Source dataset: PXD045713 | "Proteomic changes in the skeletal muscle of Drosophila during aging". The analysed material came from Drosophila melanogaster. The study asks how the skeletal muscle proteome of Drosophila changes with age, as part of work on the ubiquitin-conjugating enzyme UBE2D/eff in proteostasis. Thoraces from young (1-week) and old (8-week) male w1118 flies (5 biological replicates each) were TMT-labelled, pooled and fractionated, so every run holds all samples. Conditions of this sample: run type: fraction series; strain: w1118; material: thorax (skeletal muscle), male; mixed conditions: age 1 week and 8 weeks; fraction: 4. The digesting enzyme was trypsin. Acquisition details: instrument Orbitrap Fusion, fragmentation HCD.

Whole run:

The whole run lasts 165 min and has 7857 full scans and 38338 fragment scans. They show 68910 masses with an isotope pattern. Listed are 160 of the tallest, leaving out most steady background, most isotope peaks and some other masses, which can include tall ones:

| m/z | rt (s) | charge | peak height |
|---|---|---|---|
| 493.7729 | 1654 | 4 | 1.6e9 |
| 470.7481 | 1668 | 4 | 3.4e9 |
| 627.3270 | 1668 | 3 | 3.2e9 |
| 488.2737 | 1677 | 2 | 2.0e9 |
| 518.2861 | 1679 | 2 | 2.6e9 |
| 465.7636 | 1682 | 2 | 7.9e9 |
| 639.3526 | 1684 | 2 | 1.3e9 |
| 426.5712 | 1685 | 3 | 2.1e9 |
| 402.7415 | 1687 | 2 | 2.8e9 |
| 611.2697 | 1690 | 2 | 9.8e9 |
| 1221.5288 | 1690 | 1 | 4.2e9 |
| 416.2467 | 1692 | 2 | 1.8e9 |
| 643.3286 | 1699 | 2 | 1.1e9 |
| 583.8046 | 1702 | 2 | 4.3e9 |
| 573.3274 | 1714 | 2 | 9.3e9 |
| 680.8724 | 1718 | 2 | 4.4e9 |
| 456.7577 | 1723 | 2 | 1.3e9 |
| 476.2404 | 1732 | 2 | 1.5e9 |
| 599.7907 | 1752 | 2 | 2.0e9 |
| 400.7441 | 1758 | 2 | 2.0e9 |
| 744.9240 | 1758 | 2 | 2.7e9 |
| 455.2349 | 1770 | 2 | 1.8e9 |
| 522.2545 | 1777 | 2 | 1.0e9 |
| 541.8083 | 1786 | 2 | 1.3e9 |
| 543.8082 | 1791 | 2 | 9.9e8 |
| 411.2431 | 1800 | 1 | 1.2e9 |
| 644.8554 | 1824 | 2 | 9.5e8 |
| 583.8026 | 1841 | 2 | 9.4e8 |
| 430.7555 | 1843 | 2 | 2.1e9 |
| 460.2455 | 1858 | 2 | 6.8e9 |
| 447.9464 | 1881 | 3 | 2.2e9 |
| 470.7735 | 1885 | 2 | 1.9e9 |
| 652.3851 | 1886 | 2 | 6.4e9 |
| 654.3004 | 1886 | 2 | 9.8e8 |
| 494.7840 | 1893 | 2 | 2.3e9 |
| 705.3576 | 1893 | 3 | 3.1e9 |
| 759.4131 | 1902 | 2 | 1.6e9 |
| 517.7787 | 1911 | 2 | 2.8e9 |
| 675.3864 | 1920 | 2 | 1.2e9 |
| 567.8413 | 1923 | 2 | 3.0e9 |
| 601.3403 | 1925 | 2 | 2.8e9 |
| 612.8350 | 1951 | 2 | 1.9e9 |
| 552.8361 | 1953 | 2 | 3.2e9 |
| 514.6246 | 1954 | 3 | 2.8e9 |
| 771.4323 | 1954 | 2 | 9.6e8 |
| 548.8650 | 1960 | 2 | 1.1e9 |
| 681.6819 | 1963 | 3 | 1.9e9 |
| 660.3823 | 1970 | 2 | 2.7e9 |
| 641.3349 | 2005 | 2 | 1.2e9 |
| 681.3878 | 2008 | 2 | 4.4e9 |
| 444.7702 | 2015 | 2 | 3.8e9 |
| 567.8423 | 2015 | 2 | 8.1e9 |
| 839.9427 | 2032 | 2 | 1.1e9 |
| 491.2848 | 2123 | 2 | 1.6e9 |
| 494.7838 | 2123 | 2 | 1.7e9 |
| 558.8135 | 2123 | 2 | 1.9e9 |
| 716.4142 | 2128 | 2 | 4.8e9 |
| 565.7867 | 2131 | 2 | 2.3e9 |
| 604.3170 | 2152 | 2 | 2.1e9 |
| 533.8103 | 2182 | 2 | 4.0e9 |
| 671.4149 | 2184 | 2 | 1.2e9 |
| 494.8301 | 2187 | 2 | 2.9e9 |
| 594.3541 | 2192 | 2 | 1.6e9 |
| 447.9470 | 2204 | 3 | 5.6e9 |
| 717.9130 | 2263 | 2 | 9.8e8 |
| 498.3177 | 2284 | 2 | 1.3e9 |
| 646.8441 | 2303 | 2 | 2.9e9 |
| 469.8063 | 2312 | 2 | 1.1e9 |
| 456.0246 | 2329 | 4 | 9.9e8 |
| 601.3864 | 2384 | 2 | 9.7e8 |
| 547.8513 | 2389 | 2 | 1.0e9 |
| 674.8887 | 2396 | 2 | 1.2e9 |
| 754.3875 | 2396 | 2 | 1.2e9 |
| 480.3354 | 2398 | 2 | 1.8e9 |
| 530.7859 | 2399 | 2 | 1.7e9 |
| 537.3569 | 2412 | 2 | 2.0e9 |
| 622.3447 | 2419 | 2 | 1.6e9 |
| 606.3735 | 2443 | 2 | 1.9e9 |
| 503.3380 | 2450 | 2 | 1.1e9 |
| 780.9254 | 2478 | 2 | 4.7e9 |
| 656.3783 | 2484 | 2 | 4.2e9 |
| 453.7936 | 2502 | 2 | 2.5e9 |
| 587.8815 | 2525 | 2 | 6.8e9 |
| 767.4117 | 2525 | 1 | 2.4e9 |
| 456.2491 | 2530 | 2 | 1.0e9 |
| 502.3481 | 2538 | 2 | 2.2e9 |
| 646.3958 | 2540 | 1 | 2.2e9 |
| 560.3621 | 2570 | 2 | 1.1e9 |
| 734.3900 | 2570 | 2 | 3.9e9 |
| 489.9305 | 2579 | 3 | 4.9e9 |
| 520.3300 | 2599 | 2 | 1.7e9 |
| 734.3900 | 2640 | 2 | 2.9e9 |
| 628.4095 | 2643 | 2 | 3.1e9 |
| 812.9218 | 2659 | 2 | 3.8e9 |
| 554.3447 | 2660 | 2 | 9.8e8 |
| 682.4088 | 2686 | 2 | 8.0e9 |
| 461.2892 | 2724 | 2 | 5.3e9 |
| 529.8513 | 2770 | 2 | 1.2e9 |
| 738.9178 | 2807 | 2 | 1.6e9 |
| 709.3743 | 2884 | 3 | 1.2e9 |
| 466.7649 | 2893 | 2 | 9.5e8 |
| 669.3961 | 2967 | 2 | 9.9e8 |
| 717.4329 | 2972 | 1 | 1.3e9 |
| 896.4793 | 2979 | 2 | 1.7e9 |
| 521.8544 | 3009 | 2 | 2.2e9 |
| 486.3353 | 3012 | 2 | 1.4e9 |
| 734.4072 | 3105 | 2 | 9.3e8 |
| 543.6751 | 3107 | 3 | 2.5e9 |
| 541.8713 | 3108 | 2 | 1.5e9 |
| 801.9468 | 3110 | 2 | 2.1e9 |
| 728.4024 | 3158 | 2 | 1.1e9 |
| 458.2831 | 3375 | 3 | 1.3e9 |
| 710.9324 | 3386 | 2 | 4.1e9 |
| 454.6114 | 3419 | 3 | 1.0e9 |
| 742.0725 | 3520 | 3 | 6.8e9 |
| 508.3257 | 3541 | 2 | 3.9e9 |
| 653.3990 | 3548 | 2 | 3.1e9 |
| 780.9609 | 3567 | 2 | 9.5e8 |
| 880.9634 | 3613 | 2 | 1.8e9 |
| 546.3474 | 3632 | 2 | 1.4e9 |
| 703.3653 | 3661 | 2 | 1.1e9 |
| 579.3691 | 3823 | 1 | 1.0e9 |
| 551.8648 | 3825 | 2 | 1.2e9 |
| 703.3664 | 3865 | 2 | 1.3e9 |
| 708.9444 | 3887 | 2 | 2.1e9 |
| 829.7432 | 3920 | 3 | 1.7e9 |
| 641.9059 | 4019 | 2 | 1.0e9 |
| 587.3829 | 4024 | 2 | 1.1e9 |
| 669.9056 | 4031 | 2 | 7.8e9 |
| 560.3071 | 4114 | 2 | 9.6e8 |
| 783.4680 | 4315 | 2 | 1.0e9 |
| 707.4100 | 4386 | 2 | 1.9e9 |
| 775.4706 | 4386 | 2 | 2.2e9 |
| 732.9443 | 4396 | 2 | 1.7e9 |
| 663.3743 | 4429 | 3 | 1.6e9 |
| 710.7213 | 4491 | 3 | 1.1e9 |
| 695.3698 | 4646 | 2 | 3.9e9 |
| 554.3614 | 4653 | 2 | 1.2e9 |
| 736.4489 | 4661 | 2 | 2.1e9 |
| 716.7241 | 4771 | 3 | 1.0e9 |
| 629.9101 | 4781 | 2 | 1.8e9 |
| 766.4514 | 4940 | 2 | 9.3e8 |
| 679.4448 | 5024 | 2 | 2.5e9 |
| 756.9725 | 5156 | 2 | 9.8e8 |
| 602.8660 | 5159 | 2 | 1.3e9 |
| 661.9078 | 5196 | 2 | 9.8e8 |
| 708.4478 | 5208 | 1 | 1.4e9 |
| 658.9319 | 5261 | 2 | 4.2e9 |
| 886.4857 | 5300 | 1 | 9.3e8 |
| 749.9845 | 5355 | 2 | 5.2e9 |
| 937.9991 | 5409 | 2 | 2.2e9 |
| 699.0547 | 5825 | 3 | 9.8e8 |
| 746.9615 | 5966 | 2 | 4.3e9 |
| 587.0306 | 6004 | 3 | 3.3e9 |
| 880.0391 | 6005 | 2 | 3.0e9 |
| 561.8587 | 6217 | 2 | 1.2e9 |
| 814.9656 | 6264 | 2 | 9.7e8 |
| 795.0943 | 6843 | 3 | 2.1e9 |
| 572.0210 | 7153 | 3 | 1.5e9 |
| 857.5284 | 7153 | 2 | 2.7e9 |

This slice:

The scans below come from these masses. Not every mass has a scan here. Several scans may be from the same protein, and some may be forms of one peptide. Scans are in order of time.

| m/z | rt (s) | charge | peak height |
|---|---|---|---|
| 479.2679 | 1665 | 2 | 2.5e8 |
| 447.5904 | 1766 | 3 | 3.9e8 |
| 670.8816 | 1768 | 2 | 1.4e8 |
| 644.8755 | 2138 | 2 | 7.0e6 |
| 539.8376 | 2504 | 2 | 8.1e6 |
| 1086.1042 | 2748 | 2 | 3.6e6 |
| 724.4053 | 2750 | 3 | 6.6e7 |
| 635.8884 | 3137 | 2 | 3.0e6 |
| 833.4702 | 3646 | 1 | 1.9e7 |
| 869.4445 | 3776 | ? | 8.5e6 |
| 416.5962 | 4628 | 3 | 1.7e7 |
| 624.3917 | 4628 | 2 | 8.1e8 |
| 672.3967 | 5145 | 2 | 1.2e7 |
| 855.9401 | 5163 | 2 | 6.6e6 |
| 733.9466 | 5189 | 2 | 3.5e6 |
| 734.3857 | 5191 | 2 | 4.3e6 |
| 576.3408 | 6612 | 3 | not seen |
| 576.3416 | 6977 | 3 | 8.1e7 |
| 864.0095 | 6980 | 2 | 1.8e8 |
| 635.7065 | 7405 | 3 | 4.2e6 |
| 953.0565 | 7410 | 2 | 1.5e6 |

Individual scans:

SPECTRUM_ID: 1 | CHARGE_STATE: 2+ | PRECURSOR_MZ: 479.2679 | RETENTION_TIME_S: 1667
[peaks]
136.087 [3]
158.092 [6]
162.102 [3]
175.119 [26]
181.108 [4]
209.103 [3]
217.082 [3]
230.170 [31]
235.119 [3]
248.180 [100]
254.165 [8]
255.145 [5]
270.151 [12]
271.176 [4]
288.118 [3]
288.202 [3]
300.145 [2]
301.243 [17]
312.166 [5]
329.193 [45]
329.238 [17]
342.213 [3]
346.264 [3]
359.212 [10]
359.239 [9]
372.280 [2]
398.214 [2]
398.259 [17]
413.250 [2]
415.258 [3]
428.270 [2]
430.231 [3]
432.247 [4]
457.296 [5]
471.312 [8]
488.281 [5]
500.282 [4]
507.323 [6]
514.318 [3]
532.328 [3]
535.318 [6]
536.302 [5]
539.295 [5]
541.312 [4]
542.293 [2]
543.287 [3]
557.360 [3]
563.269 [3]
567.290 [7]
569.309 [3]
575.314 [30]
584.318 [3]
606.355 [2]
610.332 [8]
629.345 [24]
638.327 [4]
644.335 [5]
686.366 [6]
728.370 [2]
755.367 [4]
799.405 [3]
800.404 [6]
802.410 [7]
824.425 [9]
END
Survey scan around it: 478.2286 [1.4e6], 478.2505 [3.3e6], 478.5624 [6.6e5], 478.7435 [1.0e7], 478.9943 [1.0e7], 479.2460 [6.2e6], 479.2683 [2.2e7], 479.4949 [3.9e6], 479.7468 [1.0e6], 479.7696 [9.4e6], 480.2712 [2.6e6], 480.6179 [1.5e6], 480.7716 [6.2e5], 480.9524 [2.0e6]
Sequence: [TMT6plex]-VQGDGPR
Probability correct: 99%
What each peak is: y1-NH3 158.092, y1 175.119, intact tag 230.170, y2-NH3 255.145, a1 301.243, y3-NH3 312.166, y3 329.193, b1 329.238, b2 457.296, b3 514.318, b4 629.345, b5 686.366

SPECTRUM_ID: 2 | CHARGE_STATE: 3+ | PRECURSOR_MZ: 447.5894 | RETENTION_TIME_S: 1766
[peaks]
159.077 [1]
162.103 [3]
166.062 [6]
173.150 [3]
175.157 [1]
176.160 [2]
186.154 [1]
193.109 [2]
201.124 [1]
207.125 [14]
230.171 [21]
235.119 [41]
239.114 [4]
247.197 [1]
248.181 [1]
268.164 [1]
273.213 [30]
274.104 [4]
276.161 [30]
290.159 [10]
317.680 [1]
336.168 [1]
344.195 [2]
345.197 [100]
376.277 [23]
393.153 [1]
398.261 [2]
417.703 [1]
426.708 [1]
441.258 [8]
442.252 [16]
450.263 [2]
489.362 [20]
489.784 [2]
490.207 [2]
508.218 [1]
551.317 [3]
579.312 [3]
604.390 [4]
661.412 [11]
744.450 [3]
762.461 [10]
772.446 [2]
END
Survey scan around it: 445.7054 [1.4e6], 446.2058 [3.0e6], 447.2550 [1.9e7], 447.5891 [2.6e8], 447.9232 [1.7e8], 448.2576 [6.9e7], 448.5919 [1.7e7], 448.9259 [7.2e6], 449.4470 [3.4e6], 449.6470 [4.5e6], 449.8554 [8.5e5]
Sequence: [TMT6plex]-DPHTGDIK[TMT6plex]
Probability correct: 99%
What each peak is: internal TG 159.077, internal PH-CO 207.125, intact tag 230.171, internal PH 235.119, internal HT 239.114, internal TGD 274.104, b3^2 290.159, internal PHT 336.168, b1 345.197, y1 376.277, b6-H2O^2 417.703, b6^2 426.708, y6-H2O^2 441.258, b2 442.252, y6^2 450.263, y2 489.362, y7-H2O^2 489.784, internal PHTGD 508.218, a3 551.317, b3 579.312, y3 604.390, y4 661.412, y5-H2O 744.450, y5 762.461

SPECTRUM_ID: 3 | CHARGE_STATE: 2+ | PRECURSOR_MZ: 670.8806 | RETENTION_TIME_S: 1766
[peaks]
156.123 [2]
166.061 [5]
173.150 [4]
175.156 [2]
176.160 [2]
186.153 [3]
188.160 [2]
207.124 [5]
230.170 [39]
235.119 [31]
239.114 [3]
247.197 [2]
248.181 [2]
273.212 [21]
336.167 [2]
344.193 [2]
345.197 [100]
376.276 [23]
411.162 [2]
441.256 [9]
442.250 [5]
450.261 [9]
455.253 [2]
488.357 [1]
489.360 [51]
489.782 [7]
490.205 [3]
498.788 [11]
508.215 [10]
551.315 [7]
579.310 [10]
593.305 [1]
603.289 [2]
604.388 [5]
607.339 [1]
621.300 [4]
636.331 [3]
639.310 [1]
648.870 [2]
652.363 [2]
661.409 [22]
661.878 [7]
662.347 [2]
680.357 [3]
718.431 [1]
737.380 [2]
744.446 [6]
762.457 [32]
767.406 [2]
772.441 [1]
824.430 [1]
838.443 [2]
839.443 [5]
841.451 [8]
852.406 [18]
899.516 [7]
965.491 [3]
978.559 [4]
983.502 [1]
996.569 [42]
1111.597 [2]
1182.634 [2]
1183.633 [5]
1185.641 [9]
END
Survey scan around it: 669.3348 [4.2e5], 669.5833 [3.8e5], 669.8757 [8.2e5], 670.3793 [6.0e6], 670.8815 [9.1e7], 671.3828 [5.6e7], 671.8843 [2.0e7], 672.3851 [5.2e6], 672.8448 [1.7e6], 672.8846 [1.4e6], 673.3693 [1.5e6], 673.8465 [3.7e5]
The same neutral mass as scan 2, at another charge and at about the same time. The peaks in common include scan 2's b2, b3, y1, y2, y3, y4, y5 and y6^2.
Sequence: [TMT6plex]-DPHTGDIK[TMT6plex]
Probability correct: 99%
What each peak is: internal PH-CO 207.124, intact tag 230.170, internal PH 235.119, internal HT 239.114, internal PHT 336.167, b1 345.197, y1 376.276, internal HTGD 411.162, y6-H2O^2 441.256, b2 442.250, y6^2 450.261, y2 489.360, y7-H2O^2 489.782, y7^2 498.788, internal PHTGD 508.215, a3 551.315, b3 579.310, y3 604.388, internal PHTGDI 621.300, a4 652.363, y4 661.409, parent-H2O^2 661.878, b4-H2O 662.347, b4 680.357, b5 737.380, y5-H2O 744.446, y5 762.457, b6 852.406, y6 899.516, b7 965.491, y7-H2O 978.559, y7 996.569

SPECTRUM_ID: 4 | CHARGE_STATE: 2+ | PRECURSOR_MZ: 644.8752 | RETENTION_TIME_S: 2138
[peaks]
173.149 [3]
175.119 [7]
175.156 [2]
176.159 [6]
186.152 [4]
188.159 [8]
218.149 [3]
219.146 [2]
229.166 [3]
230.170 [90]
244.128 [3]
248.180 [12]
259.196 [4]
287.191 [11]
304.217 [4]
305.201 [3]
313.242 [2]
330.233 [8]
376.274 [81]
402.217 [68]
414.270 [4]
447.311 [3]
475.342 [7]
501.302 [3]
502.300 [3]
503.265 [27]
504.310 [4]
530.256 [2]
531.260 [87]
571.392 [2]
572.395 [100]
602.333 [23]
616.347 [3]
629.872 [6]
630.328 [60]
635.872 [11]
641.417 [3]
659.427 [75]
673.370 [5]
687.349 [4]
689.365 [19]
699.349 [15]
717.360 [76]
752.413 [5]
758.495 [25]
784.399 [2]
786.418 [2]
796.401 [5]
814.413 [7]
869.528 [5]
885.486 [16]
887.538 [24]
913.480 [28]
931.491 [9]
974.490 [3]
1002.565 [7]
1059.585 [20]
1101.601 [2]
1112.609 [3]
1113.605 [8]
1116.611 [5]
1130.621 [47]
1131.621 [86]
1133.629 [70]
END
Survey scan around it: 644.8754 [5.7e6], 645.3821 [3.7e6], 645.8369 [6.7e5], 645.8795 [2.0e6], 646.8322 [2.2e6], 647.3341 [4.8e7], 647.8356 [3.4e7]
Sequence: [TMT6plex]-GDEVSPVK[TMT6plex]
Probability correct: 99%
What each peak is: intact tag 230.170, a1 259.196, b1 287.191, y1 376.274, b2 402.217, y2 475.342, a3 503.265, b3 531.260, y3 572.395, a4 602.333, b4 630.328, parent-H2O^2 635.872, y4-H2O 641.417, y4 659.427, a5 689.365, b5-H2O 699.349, b5 717.360, y5 758.495, a6 786.418, b6-H2O 796.401, b6 814.413, y6-H2O 869.528, a7 885.486, y6 887.538, b7 913.480, y7 1002.565

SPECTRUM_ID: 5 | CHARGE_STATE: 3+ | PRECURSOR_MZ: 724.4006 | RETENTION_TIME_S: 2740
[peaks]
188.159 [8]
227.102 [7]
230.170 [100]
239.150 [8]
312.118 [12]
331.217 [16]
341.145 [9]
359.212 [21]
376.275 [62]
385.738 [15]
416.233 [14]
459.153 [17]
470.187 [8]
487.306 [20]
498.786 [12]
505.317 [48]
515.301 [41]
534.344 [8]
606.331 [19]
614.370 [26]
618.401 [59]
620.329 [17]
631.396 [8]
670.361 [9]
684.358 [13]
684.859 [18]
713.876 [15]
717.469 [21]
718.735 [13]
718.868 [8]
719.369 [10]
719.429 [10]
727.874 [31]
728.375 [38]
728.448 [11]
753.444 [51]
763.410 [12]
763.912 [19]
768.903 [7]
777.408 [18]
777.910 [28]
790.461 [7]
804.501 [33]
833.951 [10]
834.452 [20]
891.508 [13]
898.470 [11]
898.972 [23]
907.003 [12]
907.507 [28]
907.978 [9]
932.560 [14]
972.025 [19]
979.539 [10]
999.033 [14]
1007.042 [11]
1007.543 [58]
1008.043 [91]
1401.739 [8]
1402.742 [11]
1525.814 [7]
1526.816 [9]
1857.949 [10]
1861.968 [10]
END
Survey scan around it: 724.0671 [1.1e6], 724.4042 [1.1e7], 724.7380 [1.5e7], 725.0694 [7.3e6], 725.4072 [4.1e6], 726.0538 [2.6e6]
Sequence: [TMT6plex]-EGVVRPENEQSVLEK[TMT6plex]
Probability correct: 90%
What each peak is: internal PE 227.102, intact tag 230.170, a1 331.217, internal PEN 341.145, b1 359.212, y1 376.275, b5^2 385.738, b2 416.233, internal PENE 470.187, a3 487.306, b7^2 498.786, y2 505.317, b3 515.301, b4 614.370, y3 618.401, b9^2 620.329, b10^2 684.358, b10^2 isotope 684.859, y4 717.469, parent-NH3^3 718.735, b11-H2O^2 718.868, b11-H2O^2 isotope 719.369, b11^2 727.874, b11^2 isotope 728.375, b5-NH3 753.444, b12^2 777.408, b12^2 isotope 777.910, y5 804.501, b13^2 833.951, b14^2 898.470, b14^2 isotope 898.972, y14^2 907.003, y6 932.560, b7-NH3 979.539, y10 1401.739, y10 isotope 1402.742

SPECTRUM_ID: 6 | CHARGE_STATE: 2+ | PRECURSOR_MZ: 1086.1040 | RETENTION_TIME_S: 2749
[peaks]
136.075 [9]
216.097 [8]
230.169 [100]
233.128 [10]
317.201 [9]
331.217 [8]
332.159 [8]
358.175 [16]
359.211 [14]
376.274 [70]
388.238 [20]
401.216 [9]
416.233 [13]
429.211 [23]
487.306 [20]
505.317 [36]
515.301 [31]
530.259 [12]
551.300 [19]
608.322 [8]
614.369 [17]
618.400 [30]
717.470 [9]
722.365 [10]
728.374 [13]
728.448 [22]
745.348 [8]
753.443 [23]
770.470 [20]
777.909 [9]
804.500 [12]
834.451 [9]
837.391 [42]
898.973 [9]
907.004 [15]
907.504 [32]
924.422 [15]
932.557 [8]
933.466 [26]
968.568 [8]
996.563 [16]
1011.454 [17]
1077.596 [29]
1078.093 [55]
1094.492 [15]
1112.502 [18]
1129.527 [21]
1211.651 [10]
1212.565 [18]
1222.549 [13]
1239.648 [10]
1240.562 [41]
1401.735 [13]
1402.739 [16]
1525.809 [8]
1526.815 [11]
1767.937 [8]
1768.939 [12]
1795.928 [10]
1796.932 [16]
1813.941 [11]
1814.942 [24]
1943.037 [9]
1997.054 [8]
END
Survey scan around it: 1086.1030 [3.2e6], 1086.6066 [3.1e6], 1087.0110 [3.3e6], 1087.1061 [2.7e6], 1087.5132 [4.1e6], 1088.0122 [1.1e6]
The same neutral mass as scan 5, at another charge and at about the same time. Recurring here: scan 5's y1, y2, y3, y4, y5, y6, y10 and y14^2.
Sequence: [TMT6plex]-EGVVRPENEQSVLEK[TMT6plex]
Probability correct: 99%
What each peak is: intact tag 230.169, a1 331.217, b1 359.211, y1 376.274, a2 388.238, b2 416.233, a3 487.306, y2 505.317, b3 515.301, b4 614.369, y3 618.400, y4 717.470, b5-NH3 753.443, b5 770.470, y5 804.500, y14^2 907.004, y14^2 isotope 907.504, y6 932.557, a7 968.568, b7 996.563, parent-NH3^2 1077.596, parent-NH3^2 isotope 1078.093, a9 1211.651, b9 1239.648, y10 1401.735, y10 isotope 1402.739, a14 1767.937, a14 isotope 1768.939, b14 1795.928, b14 isotope 1796.932

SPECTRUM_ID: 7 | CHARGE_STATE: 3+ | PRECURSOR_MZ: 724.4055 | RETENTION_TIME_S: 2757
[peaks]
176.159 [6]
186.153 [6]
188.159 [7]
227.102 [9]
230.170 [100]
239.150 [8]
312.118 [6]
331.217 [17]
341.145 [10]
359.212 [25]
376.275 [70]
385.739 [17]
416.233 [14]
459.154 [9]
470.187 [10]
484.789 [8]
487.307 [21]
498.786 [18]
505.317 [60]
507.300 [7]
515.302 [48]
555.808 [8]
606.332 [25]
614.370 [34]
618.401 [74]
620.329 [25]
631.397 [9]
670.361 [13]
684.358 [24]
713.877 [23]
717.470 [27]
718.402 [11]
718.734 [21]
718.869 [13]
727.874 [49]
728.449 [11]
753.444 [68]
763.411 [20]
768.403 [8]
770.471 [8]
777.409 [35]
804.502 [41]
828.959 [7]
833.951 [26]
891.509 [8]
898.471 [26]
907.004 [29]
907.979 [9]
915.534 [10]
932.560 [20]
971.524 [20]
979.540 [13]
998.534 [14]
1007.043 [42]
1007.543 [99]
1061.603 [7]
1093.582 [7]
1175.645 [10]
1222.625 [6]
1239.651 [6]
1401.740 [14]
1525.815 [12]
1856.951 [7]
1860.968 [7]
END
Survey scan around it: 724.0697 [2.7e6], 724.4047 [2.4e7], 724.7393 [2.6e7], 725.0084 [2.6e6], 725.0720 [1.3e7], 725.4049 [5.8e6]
The same neutral mass as scan 6, at another charge and at about the same time. Recurring here: that scan's y1, y2, y3, y4, y5, y6, y10 and y14^2.
Sequence: [TMT6plex]-EGVVRPENEQSVLEK[TMT6plex]
Probability correct: 99%
What each peak is: internal PE 227.102, intact tag 230.170, a1 331.217, internal PEN 341.145, b1 359.212, y1 376.275, b5^2 385.739, b2 416.233, internal PENE 470.187, a3 487.307, b7^2 498.786, y2 505.317, b3 515.302, b8^2 555.808, b4 614.370, y3 618.401, b9^2 620.329, b10^2 684.358, y4 717.470, parent-H2O^3 718.402, parent-NH3^3 718.734, b11-H2O^2 718.869, b11^2 727.874, b5-NH3 753.444, b12-H2O^2 768.403, b5 770.471, b12^2 777.409, y5 804.502, y12^2 828.959, b13^2 833.951, b14^2 898.471, y14^2 907.004, y6-NH3 915.534, y6 932.560, b7-NH3 979.540, y7 1061.603, b8-NH3 1093.582, y8 1175.645, b9-NH3 1222.625, b9 1239.651, y10 1401.740

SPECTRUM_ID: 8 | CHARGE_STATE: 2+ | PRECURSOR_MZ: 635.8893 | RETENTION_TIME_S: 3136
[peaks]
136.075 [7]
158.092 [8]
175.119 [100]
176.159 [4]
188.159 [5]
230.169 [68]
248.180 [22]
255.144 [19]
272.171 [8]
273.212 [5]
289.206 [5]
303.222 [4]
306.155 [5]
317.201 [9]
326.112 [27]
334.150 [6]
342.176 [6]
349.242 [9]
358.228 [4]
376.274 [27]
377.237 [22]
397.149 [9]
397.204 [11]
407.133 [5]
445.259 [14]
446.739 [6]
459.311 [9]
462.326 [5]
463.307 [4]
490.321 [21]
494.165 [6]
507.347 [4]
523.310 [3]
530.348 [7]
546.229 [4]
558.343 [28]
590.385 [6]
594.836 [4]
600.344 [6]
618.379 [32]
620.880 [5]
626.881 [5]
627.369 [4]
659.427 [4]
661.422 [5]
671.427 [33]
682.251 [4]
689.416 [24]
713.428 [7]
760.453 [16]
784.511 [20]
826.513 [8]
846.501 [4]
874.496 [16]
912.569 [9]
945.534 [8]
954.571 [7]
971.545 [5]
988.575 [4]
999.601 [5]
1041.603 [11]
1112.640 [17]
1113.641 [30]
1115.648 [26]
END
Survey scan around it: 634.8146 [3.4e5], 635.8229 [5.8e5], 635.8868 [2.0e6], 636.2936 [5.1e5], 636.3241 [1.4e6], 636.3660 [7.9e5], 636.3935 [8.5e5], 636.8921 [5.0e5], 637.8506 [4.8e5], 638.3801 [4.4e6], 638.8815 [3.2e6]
Sequence: [TMT6plex]-SQLLLQSPR
Probability correct: 99%
What each peak is: y1-NH3 158.092, y1 175.119, intact tag 230.169, y2-NH3 255.144, y2 272.171, a1 289.206, b1 317.201, y3-NH3 342.176, b2 445.259, a3 530.348, b3 558.343, y5 600.344, parent-H2O^2 626.881, parent-NH3^2 627.369, b4 671.427, y6 713.428, b5 784.511, y7 826.513, b6 912.569, y8 954.571, b7 999.601

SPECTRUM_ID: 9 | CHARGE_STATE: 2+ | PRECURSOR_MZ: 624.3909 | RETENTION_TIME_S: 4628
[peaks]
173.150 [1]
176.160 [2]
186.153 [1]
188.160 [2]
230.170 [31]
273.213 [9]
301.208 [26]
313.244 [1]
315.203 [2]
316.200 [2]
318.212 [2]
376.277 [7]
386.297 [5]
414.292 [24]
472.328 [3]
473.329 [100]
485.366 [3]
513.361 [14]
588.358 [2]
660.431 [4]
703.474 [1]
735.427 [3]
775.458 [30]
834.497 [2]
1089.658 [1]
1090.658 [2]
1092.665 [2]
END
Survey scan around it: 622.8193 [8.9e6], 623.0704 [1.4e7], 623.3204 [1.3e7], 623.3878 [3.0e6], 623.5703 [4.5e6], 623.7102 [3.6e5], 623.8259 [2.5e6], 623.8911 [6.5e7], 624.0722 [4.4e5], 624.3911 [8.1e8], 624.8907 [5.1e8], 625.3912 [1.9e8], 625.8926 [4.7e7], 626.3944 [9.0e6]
Sequence: [TMT6plex]-ALVFDPK[TMT6plex]
Probability correct: 99%
What each peak is: intact tag 230.170, a1 273.213, b1 301.208, y1 376.277, a2 386.297, b2 414.292, y2 473.329, a3 485.366, b3 513.361, y3 588.358, b4 660.431, y4 735.427, b5 775.458, y5 834.497

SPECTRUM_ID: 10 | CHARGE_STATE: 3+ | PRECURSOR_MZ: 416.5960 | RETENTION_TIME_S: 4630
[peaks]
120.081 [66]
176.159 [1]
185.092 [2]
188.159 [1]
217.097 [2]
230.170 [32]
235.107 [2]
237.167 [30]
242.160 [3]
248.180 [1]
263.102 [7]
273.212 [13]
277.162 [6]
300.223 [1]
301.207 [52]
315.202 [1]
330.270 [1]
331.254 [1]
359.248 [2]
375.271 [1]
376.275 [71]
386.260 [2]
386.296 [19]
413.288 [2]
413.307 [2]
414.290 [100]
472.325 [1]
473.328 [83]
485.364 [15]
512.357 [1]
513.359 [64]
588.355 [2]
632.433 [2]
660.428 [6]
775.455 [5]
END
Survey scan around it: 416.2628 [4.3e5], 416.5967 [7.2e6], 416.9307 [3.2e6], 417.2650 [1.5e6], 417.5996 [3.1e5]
The same neutral mass as scan 9, at another charge and at about the same time. Shared peaks include scan 9's b1, b2, b3, b4, b5, y1, y2 and y3.
Sequence: [TMT6plex]-ALVFDPK[TMT6plex]
Probability correct: 99%
What each peak is: F immonium 120.081, intact tag 230.170, internal FD-CO 235.107, y2^2 237.167, internal FD 263.102, a1 273.212, b1 301.207, y1-NH3 359.248, y1 376.275, a2 386.296, b2 414.290, y2 473.328, a3 485.364, b3 513.359, y3 588.355, a4 632.433, b4 660.428, b5 775.455

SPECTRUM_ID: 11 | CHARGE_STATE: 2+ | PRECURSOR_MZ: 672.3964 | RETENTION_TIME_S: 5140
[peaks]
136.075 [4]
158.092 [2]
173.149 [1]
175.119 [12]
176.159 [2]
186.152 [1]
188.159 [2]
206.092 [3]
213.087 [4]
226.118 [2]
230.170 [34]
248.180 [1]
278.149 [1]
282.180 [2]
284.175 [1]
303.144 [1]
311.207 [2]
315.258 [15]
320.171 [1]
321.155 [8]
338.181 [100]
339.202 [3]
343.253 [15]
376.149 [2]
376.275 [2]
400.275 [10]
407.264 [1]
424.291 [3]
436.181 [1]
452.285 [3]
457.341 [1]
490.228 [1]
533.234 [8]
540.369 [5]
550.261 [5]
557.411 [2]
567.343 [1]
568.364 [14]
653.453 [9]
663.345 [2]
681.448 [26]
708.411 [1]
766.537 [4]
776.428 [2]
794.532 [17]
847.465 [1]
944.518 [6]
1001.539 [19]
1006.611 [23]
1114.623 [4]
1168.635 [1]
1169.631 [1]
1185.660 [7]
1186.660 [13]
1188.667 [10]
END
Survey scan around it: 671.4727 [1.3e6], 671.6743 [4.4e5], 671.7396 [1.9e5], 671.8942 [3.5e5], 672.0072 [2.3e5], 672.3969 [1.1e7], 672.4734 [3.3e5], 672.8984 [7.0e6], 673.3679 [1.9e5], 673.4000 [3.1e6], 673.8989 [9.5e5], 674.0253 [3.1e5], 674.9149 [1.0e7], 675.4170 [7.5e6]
Sequence: [TMT6plex]-IGPALLPDYR
Probability correct: 99%
What each peak is: Y immonium 136.075, y1-NH3 158.092, y1 175.119, internal PD 213.087, internal GPA 226.118, intact tag 230.170, internal PAL 282.180, a1 315.258, y2-H2O 320.171, y2-NH3 321.155, y2 338.181, internal GPAL 339.202, b1 343.253, internal PDY 376.149, b2 400.275, y3-NH3 436.181, y4-NH3 533.234, a4 540.369, y4 550.261, b4 568.364, a5 653.453, y5 663.345, b5 681.448, a6 766.537, y6 776.428, b6 794.532, y7 847.465, y8 944.518, y9 1001.539, b8 1006.611

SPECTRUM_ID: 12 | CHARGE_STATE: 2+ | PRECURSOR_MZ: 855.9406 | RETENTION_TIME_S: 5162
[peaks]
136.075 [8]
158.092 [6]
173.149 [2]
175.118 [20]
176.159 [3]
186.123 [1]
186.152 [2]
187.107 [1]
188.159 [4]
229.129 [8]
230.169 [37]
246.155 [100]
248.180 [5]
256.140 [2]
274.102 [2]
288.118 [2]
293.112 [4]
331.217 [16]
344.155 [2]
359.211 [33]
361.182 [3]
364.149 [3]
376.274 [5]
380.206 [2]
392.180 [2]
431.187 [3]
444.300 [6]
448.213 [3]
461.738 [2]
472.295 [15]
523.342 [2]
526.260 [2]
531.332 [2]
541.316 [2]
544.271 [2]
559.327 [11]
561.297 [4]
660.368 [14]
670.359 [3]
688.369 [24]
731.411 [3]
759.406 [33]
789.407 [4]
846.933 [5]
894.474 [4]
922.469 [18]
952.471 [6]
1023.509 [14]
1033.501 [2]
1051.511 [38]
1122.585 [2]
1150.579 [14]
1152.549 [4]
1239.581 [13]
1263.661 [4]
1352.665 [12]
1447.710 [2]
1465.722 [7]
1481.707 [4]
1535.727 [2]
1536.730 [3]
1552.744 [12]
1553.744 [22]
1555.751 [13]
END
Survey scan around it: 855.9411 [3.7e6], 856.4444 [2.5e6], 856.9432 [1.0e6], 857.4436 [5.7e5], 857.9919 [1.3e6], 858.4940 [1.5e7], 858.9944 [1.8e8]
Sequence: [TMT6plex]-ELSEAYEVLSDAR
Probability correct: 99%
What each peak is: Y immonium 136.075, y1-NH3 158.092, y1 175.118, y2-NH3 229.129, intact tag 230.169, y2 246.155, internal SDA 274.102, internal SEA 288.118, internal YE 293.112, a1 331.217, y3-NH3 344.155, b1 359.211, y3 361.182, internal EAY 364.149, internal YEV 392.180, y4-NH3 431.187, a2 444.300, y4 448.213, b2 472.295, a3 531.332, b3-H2O 541.316, y5-NH3 544.271, b3 559.327, y5 561.297, y6 660.368, b4-H2O 670.359, b4 688.369, a5 731.411, b5 759.406, y7 789.407, parent-H2O^2 846.933, a6 894.474, b6 922.469, y8 952.471, y9 1023.509, b7-H2O 1033.501, b7 1051.511, a8 1122.585, b8 1150.579, y10 1152.549, y11 1239.581, b9 1263.661, y12 1352.665, b11-H2O 1447.710, b11 1465.722

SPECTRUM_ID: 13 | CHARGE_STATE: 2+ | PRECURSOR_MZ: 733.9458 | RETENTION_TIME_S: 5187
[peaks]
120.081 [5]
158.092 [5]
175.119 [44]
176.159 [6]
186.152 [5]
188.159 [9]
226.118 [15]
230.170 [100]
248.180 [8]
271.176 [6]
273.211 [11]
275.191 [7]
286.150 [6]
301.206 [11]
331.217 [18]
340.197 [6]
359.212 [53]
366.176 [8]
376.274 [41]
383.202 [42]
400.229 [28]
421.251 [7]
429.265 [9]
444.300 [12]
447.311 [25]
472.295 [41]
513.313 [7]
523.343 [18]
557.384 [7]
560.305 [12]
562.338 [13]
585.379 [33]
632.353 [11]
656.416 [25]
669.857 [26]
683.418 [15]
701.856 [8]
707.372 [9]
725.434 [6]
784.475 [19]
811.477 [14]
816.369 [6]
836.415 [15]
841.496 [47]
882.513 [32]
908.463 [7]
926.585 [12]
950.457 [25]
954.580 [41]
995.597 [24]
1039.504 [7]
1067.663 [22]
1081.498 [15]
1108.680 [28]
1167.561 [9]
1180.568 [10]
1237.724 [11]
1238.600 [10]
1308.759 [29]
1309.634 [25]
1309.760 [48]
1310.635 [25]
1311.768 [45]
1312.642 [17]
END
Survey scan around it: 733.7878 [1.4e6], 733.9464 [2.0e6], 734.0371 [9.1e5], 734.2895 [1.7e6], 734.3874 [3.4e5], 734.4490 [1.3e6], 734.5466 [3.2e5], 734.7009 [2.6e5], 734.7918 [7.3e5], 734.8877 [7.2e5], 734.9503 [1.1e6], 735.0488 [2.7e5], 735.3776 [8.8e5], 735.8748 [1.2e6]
Sequence: [TMT6plex]-ELLAQGLLPQR
Probability correct: 99%
What each peak is: y1-NH3 158.092, y1 175.119, internal PQ 226.118, intact tag 230.170, y2-NH3 286.150, a1 331.217, b1 359.212, y3-NH3 383.202, y3 400.229, a2 444.300, b2 472.295, y4 513.313, a3 557.384, b3 585.379, b4 656.416, y6 683.418, parent-NH3^2 725.434, b5 784.475, y7 811.477, b6 841.496, y8 882.513, a7 926.585, b7 954.580, y9 995.597, b8 1067.663, y10 1108.680
Probably mixed in: [TMT6plex]-AQMFENMVIR/2 at m/z 734.38, with b2 429.265, b3 560.305, y5 632.353, b4 707.372, b5 836.415, y7 908.463, b6 950.457, y8 1039.504, b7 1081.498, y9 1167.561, b8 1180.568

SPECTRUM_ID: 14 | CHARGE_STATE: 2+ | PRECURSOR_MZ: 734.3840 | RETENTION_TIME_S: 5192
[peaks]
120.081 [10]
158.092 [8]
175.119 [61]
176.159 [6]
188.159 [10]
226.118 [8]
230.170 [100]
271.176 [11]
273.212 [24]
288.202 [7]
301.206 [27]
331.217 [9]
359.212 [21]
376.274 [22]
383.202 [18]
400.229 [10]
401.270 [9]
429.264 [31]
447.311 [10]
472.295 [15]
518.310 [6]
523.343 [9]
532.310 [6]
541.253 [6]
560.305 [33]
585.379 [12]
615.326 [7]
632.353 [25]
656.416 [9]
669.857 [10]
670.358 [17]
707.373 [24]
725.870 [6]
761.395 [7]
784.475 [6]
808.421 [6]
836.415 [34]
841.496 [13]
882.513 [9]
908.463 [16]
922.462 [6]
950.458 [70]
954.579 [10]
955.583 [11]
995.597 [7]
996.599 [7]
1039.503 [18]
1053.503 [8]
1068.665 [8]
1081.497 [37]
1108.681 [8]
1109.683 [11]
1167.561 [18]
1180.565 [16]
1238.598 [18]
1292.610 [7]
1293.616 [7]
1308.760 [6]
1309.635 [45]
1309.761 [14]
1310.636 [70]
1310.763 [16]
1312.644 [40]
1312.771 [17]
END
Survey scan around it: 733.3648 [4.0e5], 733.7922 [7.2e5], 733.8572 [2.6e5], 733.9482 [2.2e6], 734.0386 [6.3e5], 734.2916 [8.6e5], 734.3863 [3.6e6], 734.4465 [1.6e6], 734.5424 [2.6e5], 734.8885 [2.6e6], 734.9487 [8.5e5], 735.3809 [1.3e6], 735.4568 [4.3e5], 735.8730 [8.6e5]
Sequence: [TMT6plex]-AQMFENMVIR
Probability correct: 99%
What each peak is: F immonium 120.081, y1-NH3 158.092, y1 175.119, intact tag 230.170, y2-NH3 271.176, a1 273.212, y2 288.202, b1 301.206, a2 401.270, b2 429.264, y4 518.310, a3 532.310, b3 560.305, y5-NH3 615.326, y5 632.353, b4 707.373, parent-NH3^2 725.870, y6 761.395, a5 808.421, b5 836.415, y7 908.463, a6 922.462, b6 950.458, y8 1039.503, a7 1053.503, b7 1081.497, y9 1167.561, b8 1180.565
Probably mixed in: [TMT6plex]-ELLAQGLLPQR/2 at m/z 733.95, with y3 400.229, b2 472.295, b3 585.379, b4 656.416, b5 784.475, b6 841.496, y8 882.513, b7 954.579, y9 995.597, y10 1108.681

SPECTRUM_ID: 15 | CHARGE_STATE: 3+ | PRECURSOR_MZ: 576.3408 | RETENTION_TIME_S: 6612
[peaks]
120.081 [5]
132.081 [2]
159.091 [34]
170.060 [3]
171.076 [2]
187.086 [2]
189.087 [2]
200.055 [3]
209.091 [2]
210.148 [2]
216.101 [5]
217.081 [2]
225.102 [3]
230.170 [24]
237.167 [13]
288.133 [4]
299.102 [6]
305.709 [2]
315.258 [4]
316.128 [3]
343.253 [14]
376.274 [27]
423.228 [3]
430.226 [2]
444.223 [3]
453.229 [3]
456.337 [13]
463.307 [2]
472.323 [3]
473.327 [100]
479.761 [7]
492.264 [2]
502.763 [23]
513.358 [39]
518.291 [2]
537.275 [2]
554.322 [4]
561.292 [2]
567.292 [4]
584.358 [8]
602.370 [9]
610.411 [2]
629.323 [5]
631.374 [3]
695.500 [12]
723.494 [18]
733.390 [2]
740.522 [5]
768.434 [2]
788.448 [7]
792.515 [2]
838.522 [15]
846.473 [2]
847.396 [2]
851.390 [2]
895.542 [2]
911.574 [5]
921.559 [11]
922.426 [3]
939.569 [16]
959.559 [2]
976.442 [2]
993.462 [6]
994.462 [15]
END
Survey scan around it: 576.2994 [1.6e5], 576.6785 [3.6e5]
Sequence: [TMT6plex]-LLGPLDTWEPK[TMT6plex]
Probability correct: 99%
What each peak is: W immonium 159.091, internal DT-CO 189.087, internal DT 217.081, intact tag 230.170, y2^2 237.167, internal TW 288.133, a1 315.258, internal WE 316.128, b1 343.253, y1 376.274, b2 456.337, y2 473.327, y6^2 502.763, b3 513.358, y3-H2O 584.358, y3 602.370, b4 610.411, a5 695.500, b5 723.494, y4 788.448, b6 838.522, a7 911.574, b7-H2O 921.559, b7 939.569

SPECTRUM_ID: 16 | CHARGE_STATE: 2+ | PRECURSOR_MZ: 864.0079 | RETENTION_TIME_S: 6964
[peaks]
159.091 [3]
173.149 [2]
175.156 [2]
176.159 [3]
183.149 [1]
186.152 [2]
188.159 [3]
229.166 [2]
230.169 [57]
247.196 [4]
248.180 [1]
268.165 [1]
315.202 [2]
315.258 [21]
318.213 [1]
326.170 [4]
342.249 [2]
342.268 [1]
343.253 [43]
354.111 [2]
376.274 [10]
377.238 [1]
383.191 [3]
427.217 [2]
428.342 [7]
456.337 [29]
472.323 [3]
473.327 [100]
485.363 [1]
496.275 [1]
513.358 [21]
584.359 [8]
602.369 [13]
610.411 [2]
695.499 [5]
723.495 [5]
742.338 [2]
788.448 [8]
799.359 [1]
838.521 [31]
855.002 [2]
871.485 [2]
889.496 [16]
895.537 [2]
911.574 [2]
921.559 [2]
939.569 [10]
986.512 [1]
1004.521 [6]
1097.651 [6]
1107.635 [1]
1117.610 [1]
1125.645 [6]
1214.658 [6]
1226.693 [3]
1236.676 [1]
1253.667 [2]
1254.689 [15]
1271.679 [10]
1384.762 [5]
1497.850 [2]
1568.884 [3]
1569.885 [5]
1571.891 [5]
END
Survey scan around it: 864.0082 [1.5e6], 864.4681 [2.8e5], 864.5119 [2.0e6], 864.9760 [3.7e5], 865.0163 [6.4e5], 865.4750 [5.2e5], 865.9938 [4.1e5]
Same neutral mass as scan 15, in a different charge state, but 6 min later. Shared peaks include scan 15's b4, b5, b6, b7, y1, y2, y3 and y4.
Sequence: [TMT6plex]-LLGPLDTWEPK[TMT6plex]
Probability correct: 99%
What each peak is: W immonium 159.091, intact tag 230.169, internal LGP 268.165, a1 315.258, internal PLD 326.170, b1 343.253, y1 376.274, internal GPLD 383.191, internal PLDT 427.217, a2 428.342, b2 456.337, y2 473.327, a3 485.363, b3 513.358, y3-H2O 584.359, y3 602.369, b4 610.411, a5 695.499, b5 723.495, internal PLDTWE 742.338, y4 788.448, b6 838.521, parent-H2O^2 855.002, y5-H2O 871.485, y5 889.496, a7 911.574, b7-H2O 921.559, b7 939.569, y6-H2O 986.512, y6 1004.521, a8 1097.651, b8-H2O 1107.635, y7 1117.610, b8 1125.645, y8 1214.658, a9 1226.693, b9-H2O 1236.676, y9-H2O 1253.667, b9 1254.689, y9 1271.679, y10 1384.762

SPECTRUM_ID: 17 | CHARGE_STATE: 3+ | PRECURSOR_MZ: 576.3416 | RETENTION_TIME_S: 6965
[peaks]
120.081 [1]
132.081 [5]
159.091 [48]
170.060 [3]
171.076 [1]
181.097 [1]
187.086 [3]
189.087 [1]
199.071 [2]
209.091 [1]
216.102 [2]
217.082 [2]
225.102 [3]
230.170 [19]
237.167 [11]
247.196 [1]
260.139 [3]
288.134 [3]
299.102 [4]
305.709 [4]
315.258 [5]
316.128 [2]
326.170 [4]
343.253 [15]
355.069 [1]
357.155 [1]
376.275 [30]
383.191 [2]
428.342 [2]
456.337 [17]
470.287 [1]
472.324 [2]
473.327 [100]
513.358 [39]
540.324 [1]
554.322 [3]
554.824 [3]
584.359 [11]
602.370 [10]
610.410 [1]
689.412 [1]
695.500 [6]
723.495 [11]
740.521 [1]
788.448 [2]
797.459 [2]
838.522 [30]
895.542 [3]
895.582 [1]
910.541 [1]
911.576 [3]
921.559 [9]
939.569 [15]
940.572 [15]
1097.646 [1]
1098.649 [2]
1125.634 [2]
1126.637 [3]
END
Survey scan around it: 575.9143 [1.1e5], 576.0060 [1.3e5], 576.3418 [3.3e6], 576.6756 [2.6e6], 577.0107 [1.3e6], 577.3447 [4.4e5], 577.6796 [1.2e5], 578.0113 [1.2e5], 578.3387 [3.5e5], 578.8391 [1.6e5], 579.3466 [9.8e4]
Same neutral mass as scan 16, at another charge and at about the same time. The peaks in common include that scan's b4, b5, b6, b7, y1, y2, y3 and y4.
Sequence: [TMT6plex]-LLGPLDTWEPK[TMT6plex]
Probability correct: 99%
What each peak is: W immonium 159.091, internal DT-CO 189.087, internal DT-H2O 199.071, internal DT 217.082, intact tag 230.170, y2^2 237.167, internal TW-CO 260.139, internal TW 288.134, a1 315.258, internal WE 316.128, internal PLD 326.170, b1 343.253, y1 376.275, internal GPLD 383.191, a2 428.342, b2 456.337, y2 473.327, b3 513.358, y3-H2O 584.359, y3 602.370, b4 610.410, a5 695.500, b5 723.495, y4 788.448, b6 838.522, a7 911.576, b7-H2O 921.559, b7 939.569, b7 isotope 940.572

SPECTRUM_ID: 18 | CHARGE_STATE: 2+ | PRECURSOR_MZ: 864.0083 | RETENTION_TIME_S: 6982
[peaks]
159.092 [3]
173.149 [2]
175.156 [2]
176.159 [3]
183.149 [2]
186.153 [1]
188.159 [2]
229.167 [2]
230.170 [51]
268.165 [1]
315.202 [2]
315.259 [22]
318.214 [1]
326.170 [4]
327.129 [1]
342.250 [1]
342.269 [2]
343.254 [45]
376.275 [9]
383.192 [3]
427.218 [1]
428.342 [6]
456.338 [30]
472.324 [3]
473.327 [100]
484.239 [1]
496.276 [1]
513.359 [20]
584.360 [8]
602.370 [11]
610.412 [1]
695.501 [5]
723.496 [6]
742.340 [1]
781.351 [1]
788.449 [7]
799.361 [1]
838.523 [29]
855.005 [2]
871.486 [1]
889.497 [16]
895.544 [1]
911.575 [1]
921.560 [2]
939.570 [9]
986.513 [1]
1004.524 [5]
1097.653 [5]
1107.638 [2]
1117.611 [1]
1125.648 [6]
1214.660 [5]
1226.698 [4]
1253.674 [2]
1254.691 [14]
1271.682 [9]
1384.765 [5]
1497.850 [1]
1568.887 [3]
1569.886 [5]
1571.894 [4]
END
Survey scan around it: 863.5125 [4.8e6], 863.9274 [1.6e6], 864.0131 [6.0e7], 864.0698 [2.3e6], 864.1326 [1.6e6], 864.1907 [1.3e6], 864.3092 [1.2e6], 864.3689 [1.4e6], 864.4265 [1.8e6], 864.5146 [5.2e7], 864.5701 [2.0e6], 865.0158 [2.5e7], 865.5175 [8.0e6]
Same precursor as scan 16 and at about the same time. Recurring here: scan 16's y3, y4, y5, y6, y7, y8, y9 and y10.
Sequence: [TMT6plex]-LLGPLDTWEPK[TMT6plex]
Probability correct: 99%
What each peak is: W immonium 159.092, intact tag 230.170, internal LGP 268.165, a1 315.259, internal PLD 326.170, b1 343.254, y1 376.275, internal GPLD 383.192, internal PLDT 427.218, a2 428.342, b2 456.338, y2 473.327, b3 513.359, y3-H2O 584.360, y3 602.370, b4 610.412, a5 695.501, b5 723.496, internal PLDTWE 742.340, y4 788.449, b6 838.523, parent-H2O^2 855.005, y5-H2O 871.486, y5 889.497, a7 911.575, b7-H2O 921.560, b7 939.570, y6-H2O 986.513, y6 1004.524, a8 1097.653, b8-H2O 1107.638, y7 1117.611, b8 1125.648, y8 1214.660, a9 1226.698, y9-H2O 1253.674, b9 1254.691, y9 1271.682, y10 1384.765

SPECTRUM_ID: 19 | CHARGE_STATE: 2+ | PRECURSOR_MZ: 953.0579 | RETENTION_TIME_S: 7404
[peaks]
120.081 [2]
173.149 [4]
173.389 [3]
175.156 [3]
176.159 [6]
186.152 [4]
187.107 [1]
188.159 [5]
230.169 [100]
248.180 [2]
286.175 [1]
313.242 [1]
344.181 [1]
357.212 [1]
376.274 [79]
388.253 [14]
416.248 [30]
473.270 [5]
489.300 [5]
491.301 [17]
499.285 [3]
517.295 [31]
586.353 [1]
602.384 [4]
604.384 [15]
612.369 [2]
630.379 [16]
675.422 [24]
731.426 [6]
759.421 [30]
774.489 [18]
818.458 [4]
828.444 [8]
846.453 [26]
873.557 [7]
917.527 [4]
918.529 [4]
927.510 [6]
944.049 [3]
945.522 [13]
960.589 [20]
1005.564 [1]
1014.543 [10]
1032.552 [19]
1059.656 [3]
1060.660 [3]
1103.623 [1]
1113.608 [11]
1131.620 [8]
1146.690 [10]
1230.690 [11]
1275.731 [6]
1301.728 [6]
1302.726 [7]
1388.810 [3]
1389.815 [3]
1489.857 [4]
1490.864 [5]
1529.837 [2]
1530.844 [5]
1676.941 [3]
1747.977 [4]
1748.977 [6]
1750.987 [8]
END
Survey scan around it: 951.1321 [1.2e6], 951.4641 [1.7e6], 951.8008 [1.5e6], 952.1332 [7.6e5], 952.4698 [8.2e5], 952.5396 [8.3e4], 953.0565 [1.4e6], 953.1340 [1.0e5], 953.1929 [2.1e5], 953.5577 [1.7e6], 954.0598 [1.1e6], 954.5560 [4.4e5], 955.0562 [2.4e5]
Sequence: [TMT6plex]-WTLESVSVVALDK[TMT6plex]
Probability correct: 99%
What each peak is: internal SV 187.107, intact tag 230.169, internal VSV 286.175, internal TLE 344.181, internal SVVA 357.212, y1 376.274, a1 388.253, b1 416.248, a2 489.300, y2 491.301, b2-H2O 499.285, b2 517.295, a3 602.384, y3 604.384, b3-H2O 612.369, b3 630.379, y4 675.422, a4 731.426, b4 759.421, y5 774.489, a5 818.458, b5-H2O 828.444, b5 846.453, y6 873.557, a6 917.527, a6 isotope 918.529, b6-H2O 927.510, parent-H2O^2 944.049, b6 945.522, y7 960.589, b7-H2O 1014.543, b7 1032.552, y8 1059.656, y8 isotope 1060.660, a8 1103.623, b8-H2O 1113.608, b8 1131.620, y9 1146.690, b9 1230.690, y10 1275.731, b10 1301.728, b10 isotope 1302.726, y11 1388.810, y11 isotope 1389.815, y12 1489.857, y12 isotope 1490.864, b12 1529.837

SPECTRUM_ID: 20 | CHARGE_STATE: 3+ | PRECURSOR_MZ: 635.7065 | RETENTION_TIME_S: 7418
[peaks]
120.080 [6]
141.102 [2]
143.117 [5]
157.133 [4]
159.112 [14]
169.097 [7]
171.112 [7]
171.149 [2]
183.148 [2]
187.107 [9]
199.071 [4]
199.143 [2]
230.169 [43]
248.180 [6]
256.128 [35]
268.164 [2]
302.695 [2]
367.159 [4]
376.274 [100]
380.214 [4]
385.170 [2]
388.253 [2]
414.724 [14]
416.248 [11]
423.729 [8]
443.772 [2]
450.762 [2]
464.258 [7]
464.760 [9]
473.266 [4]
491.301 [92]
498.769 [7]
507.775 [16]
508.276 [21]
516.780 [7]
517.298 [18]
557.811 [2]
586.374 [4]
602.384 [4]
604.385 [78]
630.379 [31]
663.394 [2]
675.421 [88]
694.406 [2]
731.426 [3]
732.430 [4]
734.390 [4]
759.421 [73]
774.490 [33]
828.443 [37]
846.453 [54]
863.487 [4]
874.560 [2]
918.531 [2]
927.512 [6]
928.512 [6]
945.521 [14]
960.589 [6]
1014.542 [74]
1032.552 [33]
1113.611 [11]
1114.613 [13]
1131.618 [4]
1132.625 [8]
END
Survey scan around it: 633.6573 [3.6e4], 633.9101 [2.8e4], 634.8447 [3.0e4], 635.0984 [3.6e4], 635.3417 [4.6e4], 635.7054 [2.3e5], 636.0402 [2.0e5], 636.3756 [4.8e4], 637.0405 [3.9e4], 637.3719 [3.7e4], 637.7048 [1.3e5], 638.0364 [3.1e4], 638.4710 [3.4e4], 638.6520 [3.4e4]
The same neutral mass as scan 19, at another charge and at about the same time. The peaks in common include scan 19's b7, b8, y1, y2, y3, y4, y5 and y7.
Sequence: [TMT6plex]-WTLESVSVVALDK[TMT6plex]
Probability correct: 99%
What each peak is: internal VA-CO 143.117, internal SV-CO 159.112, internal SV-H2O 169.097, internal VA 171.112, internal VV-CO 171.149, internal SV 187.107, internal VV 199.143, intact tag 230.169, y3^2 302.695, y1 376.274, a1 388.253, b1 416.248, y2 491.301, b2 517.298, y3-H2O 586.374, a3 602.384, y3 604.385, b3 630.379, y4 675.421, a4 731.426, b4 759.421, y5 774.490, b5-H2O 828.443, b5 846.453, b6-H2O 927.512, b6-H2O isotope 928.512, b6 945.521, y7 960.589, b7-H2O 1014.542, b7 1032.552, b8-H2O 1113.611, b8-H2O isotope 1114.613, b8 1131.618

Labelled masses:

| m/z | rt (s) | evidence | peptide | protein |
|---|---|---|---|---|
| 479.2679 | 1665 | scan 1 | [TMT6plex]-VQGDGPR | Glycogen debranching enzyme (C7LAB1) |
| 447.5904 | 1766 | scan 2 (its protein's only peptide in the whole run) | [TMT6plex]-DPHTGDIK[TMT6plex] | Cpr30B (rests on one peptide) |
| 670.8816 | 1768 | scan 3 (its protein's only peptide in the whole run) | [TMT6plex]-DPHTGDIK[TMT6plex] | Cpr30B (rests on one peptide) |
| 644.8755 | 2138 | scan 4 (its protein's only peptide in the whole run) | [TMT6plex]-GDEVSPVK[TMT6plex] | Spt-I (rests on one peptide) |
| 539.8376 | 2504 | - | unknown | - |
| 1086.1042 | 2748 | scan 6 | [TMT6plex]-EGVVRPENEQSVLEK[TMT6plex] | Cyp12a4 |
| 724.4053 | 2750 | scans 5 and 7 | [TMT6plex]-EGVVRPENEQSVLEK[TMT6plex] | Cyp12a4 |
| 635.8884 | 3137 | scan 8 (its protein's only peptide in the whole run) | [TMT6plex]-SQLLLQSPR | Wdr59 (rests on one peptide) |
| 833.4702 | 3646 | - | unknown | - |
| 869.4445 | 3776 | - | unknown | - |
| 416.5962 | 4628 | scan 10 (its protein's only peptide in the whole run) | [TMT6plex]-ALVFDPK[TMT6plex] | eEF1gamma (rests on one peptide) |
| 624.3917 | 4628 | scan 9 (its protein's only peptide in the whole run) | [TMT6plex]-ALVFDPK[TMT6plex] | eEF1gamma (rests on one peptide) |
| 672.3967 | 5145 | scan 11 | [TMT6plex]-IGPALLPDYR | Gamma-glutamylcyclotransferase (Q9VVP9) |
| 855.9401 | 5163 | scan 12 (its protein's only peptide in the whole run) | [TMT6plex]-ELSEAYEVLSDAR | mrj (rests on one peptide) |
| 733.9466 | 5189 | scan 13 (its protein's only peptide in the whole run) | [TMT6plex]-ELLAQGLLPQR | eIF3c (rests on one peptide) |
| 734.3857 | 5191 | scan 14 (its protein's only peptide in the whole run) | [TMT6plex]-AQMFENMVIR | PDCD-5 (rests on one peptide) |
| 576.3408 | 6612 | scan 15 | [TMT6plex]-LLGPLDTWEPK[TMT6plex] | Glycogen debranching enzyme (C7LAB1) |
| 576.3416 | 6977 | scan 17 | [TMT6plex]-LLGPLDTWEPK[TMT6plex] | Glycogen debranching enzyme (C7LAB1) |
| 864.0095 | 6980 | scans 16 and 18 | [TMT6plex]-LLGPLDTWEPK[TMT6plex] | Glycogen debranching enzyme (C7LAB1) |
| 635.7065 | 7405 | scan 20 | [TMT6plex]-WTLESVSVVALDK[TMT6plex] | Cyp12a4 (or a close relative) |
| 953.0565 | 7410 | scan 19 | [TMT6plex]-WTLESVSVVALDK[TMT6plex] | Cyp12a4 (or a close relative) |

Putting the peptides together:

- Scans 1, 15, 16, 17 and 18: 2 peptides of Glycogen debranching enzyme (CG9485-RB, C7LAB1). These scans cover residues 257-267 and 537-543 of its 1640 residues.
- Scans 5, 6, 7, 19 and 20: 2 peptides of Probable cytochrome P450 12a4, mitochondrial (Cyp12a4, Q9VE00). These scans cover residues 211-223 and 300-314 of its 536 residues. 1 of the peptides could also come from a close relative.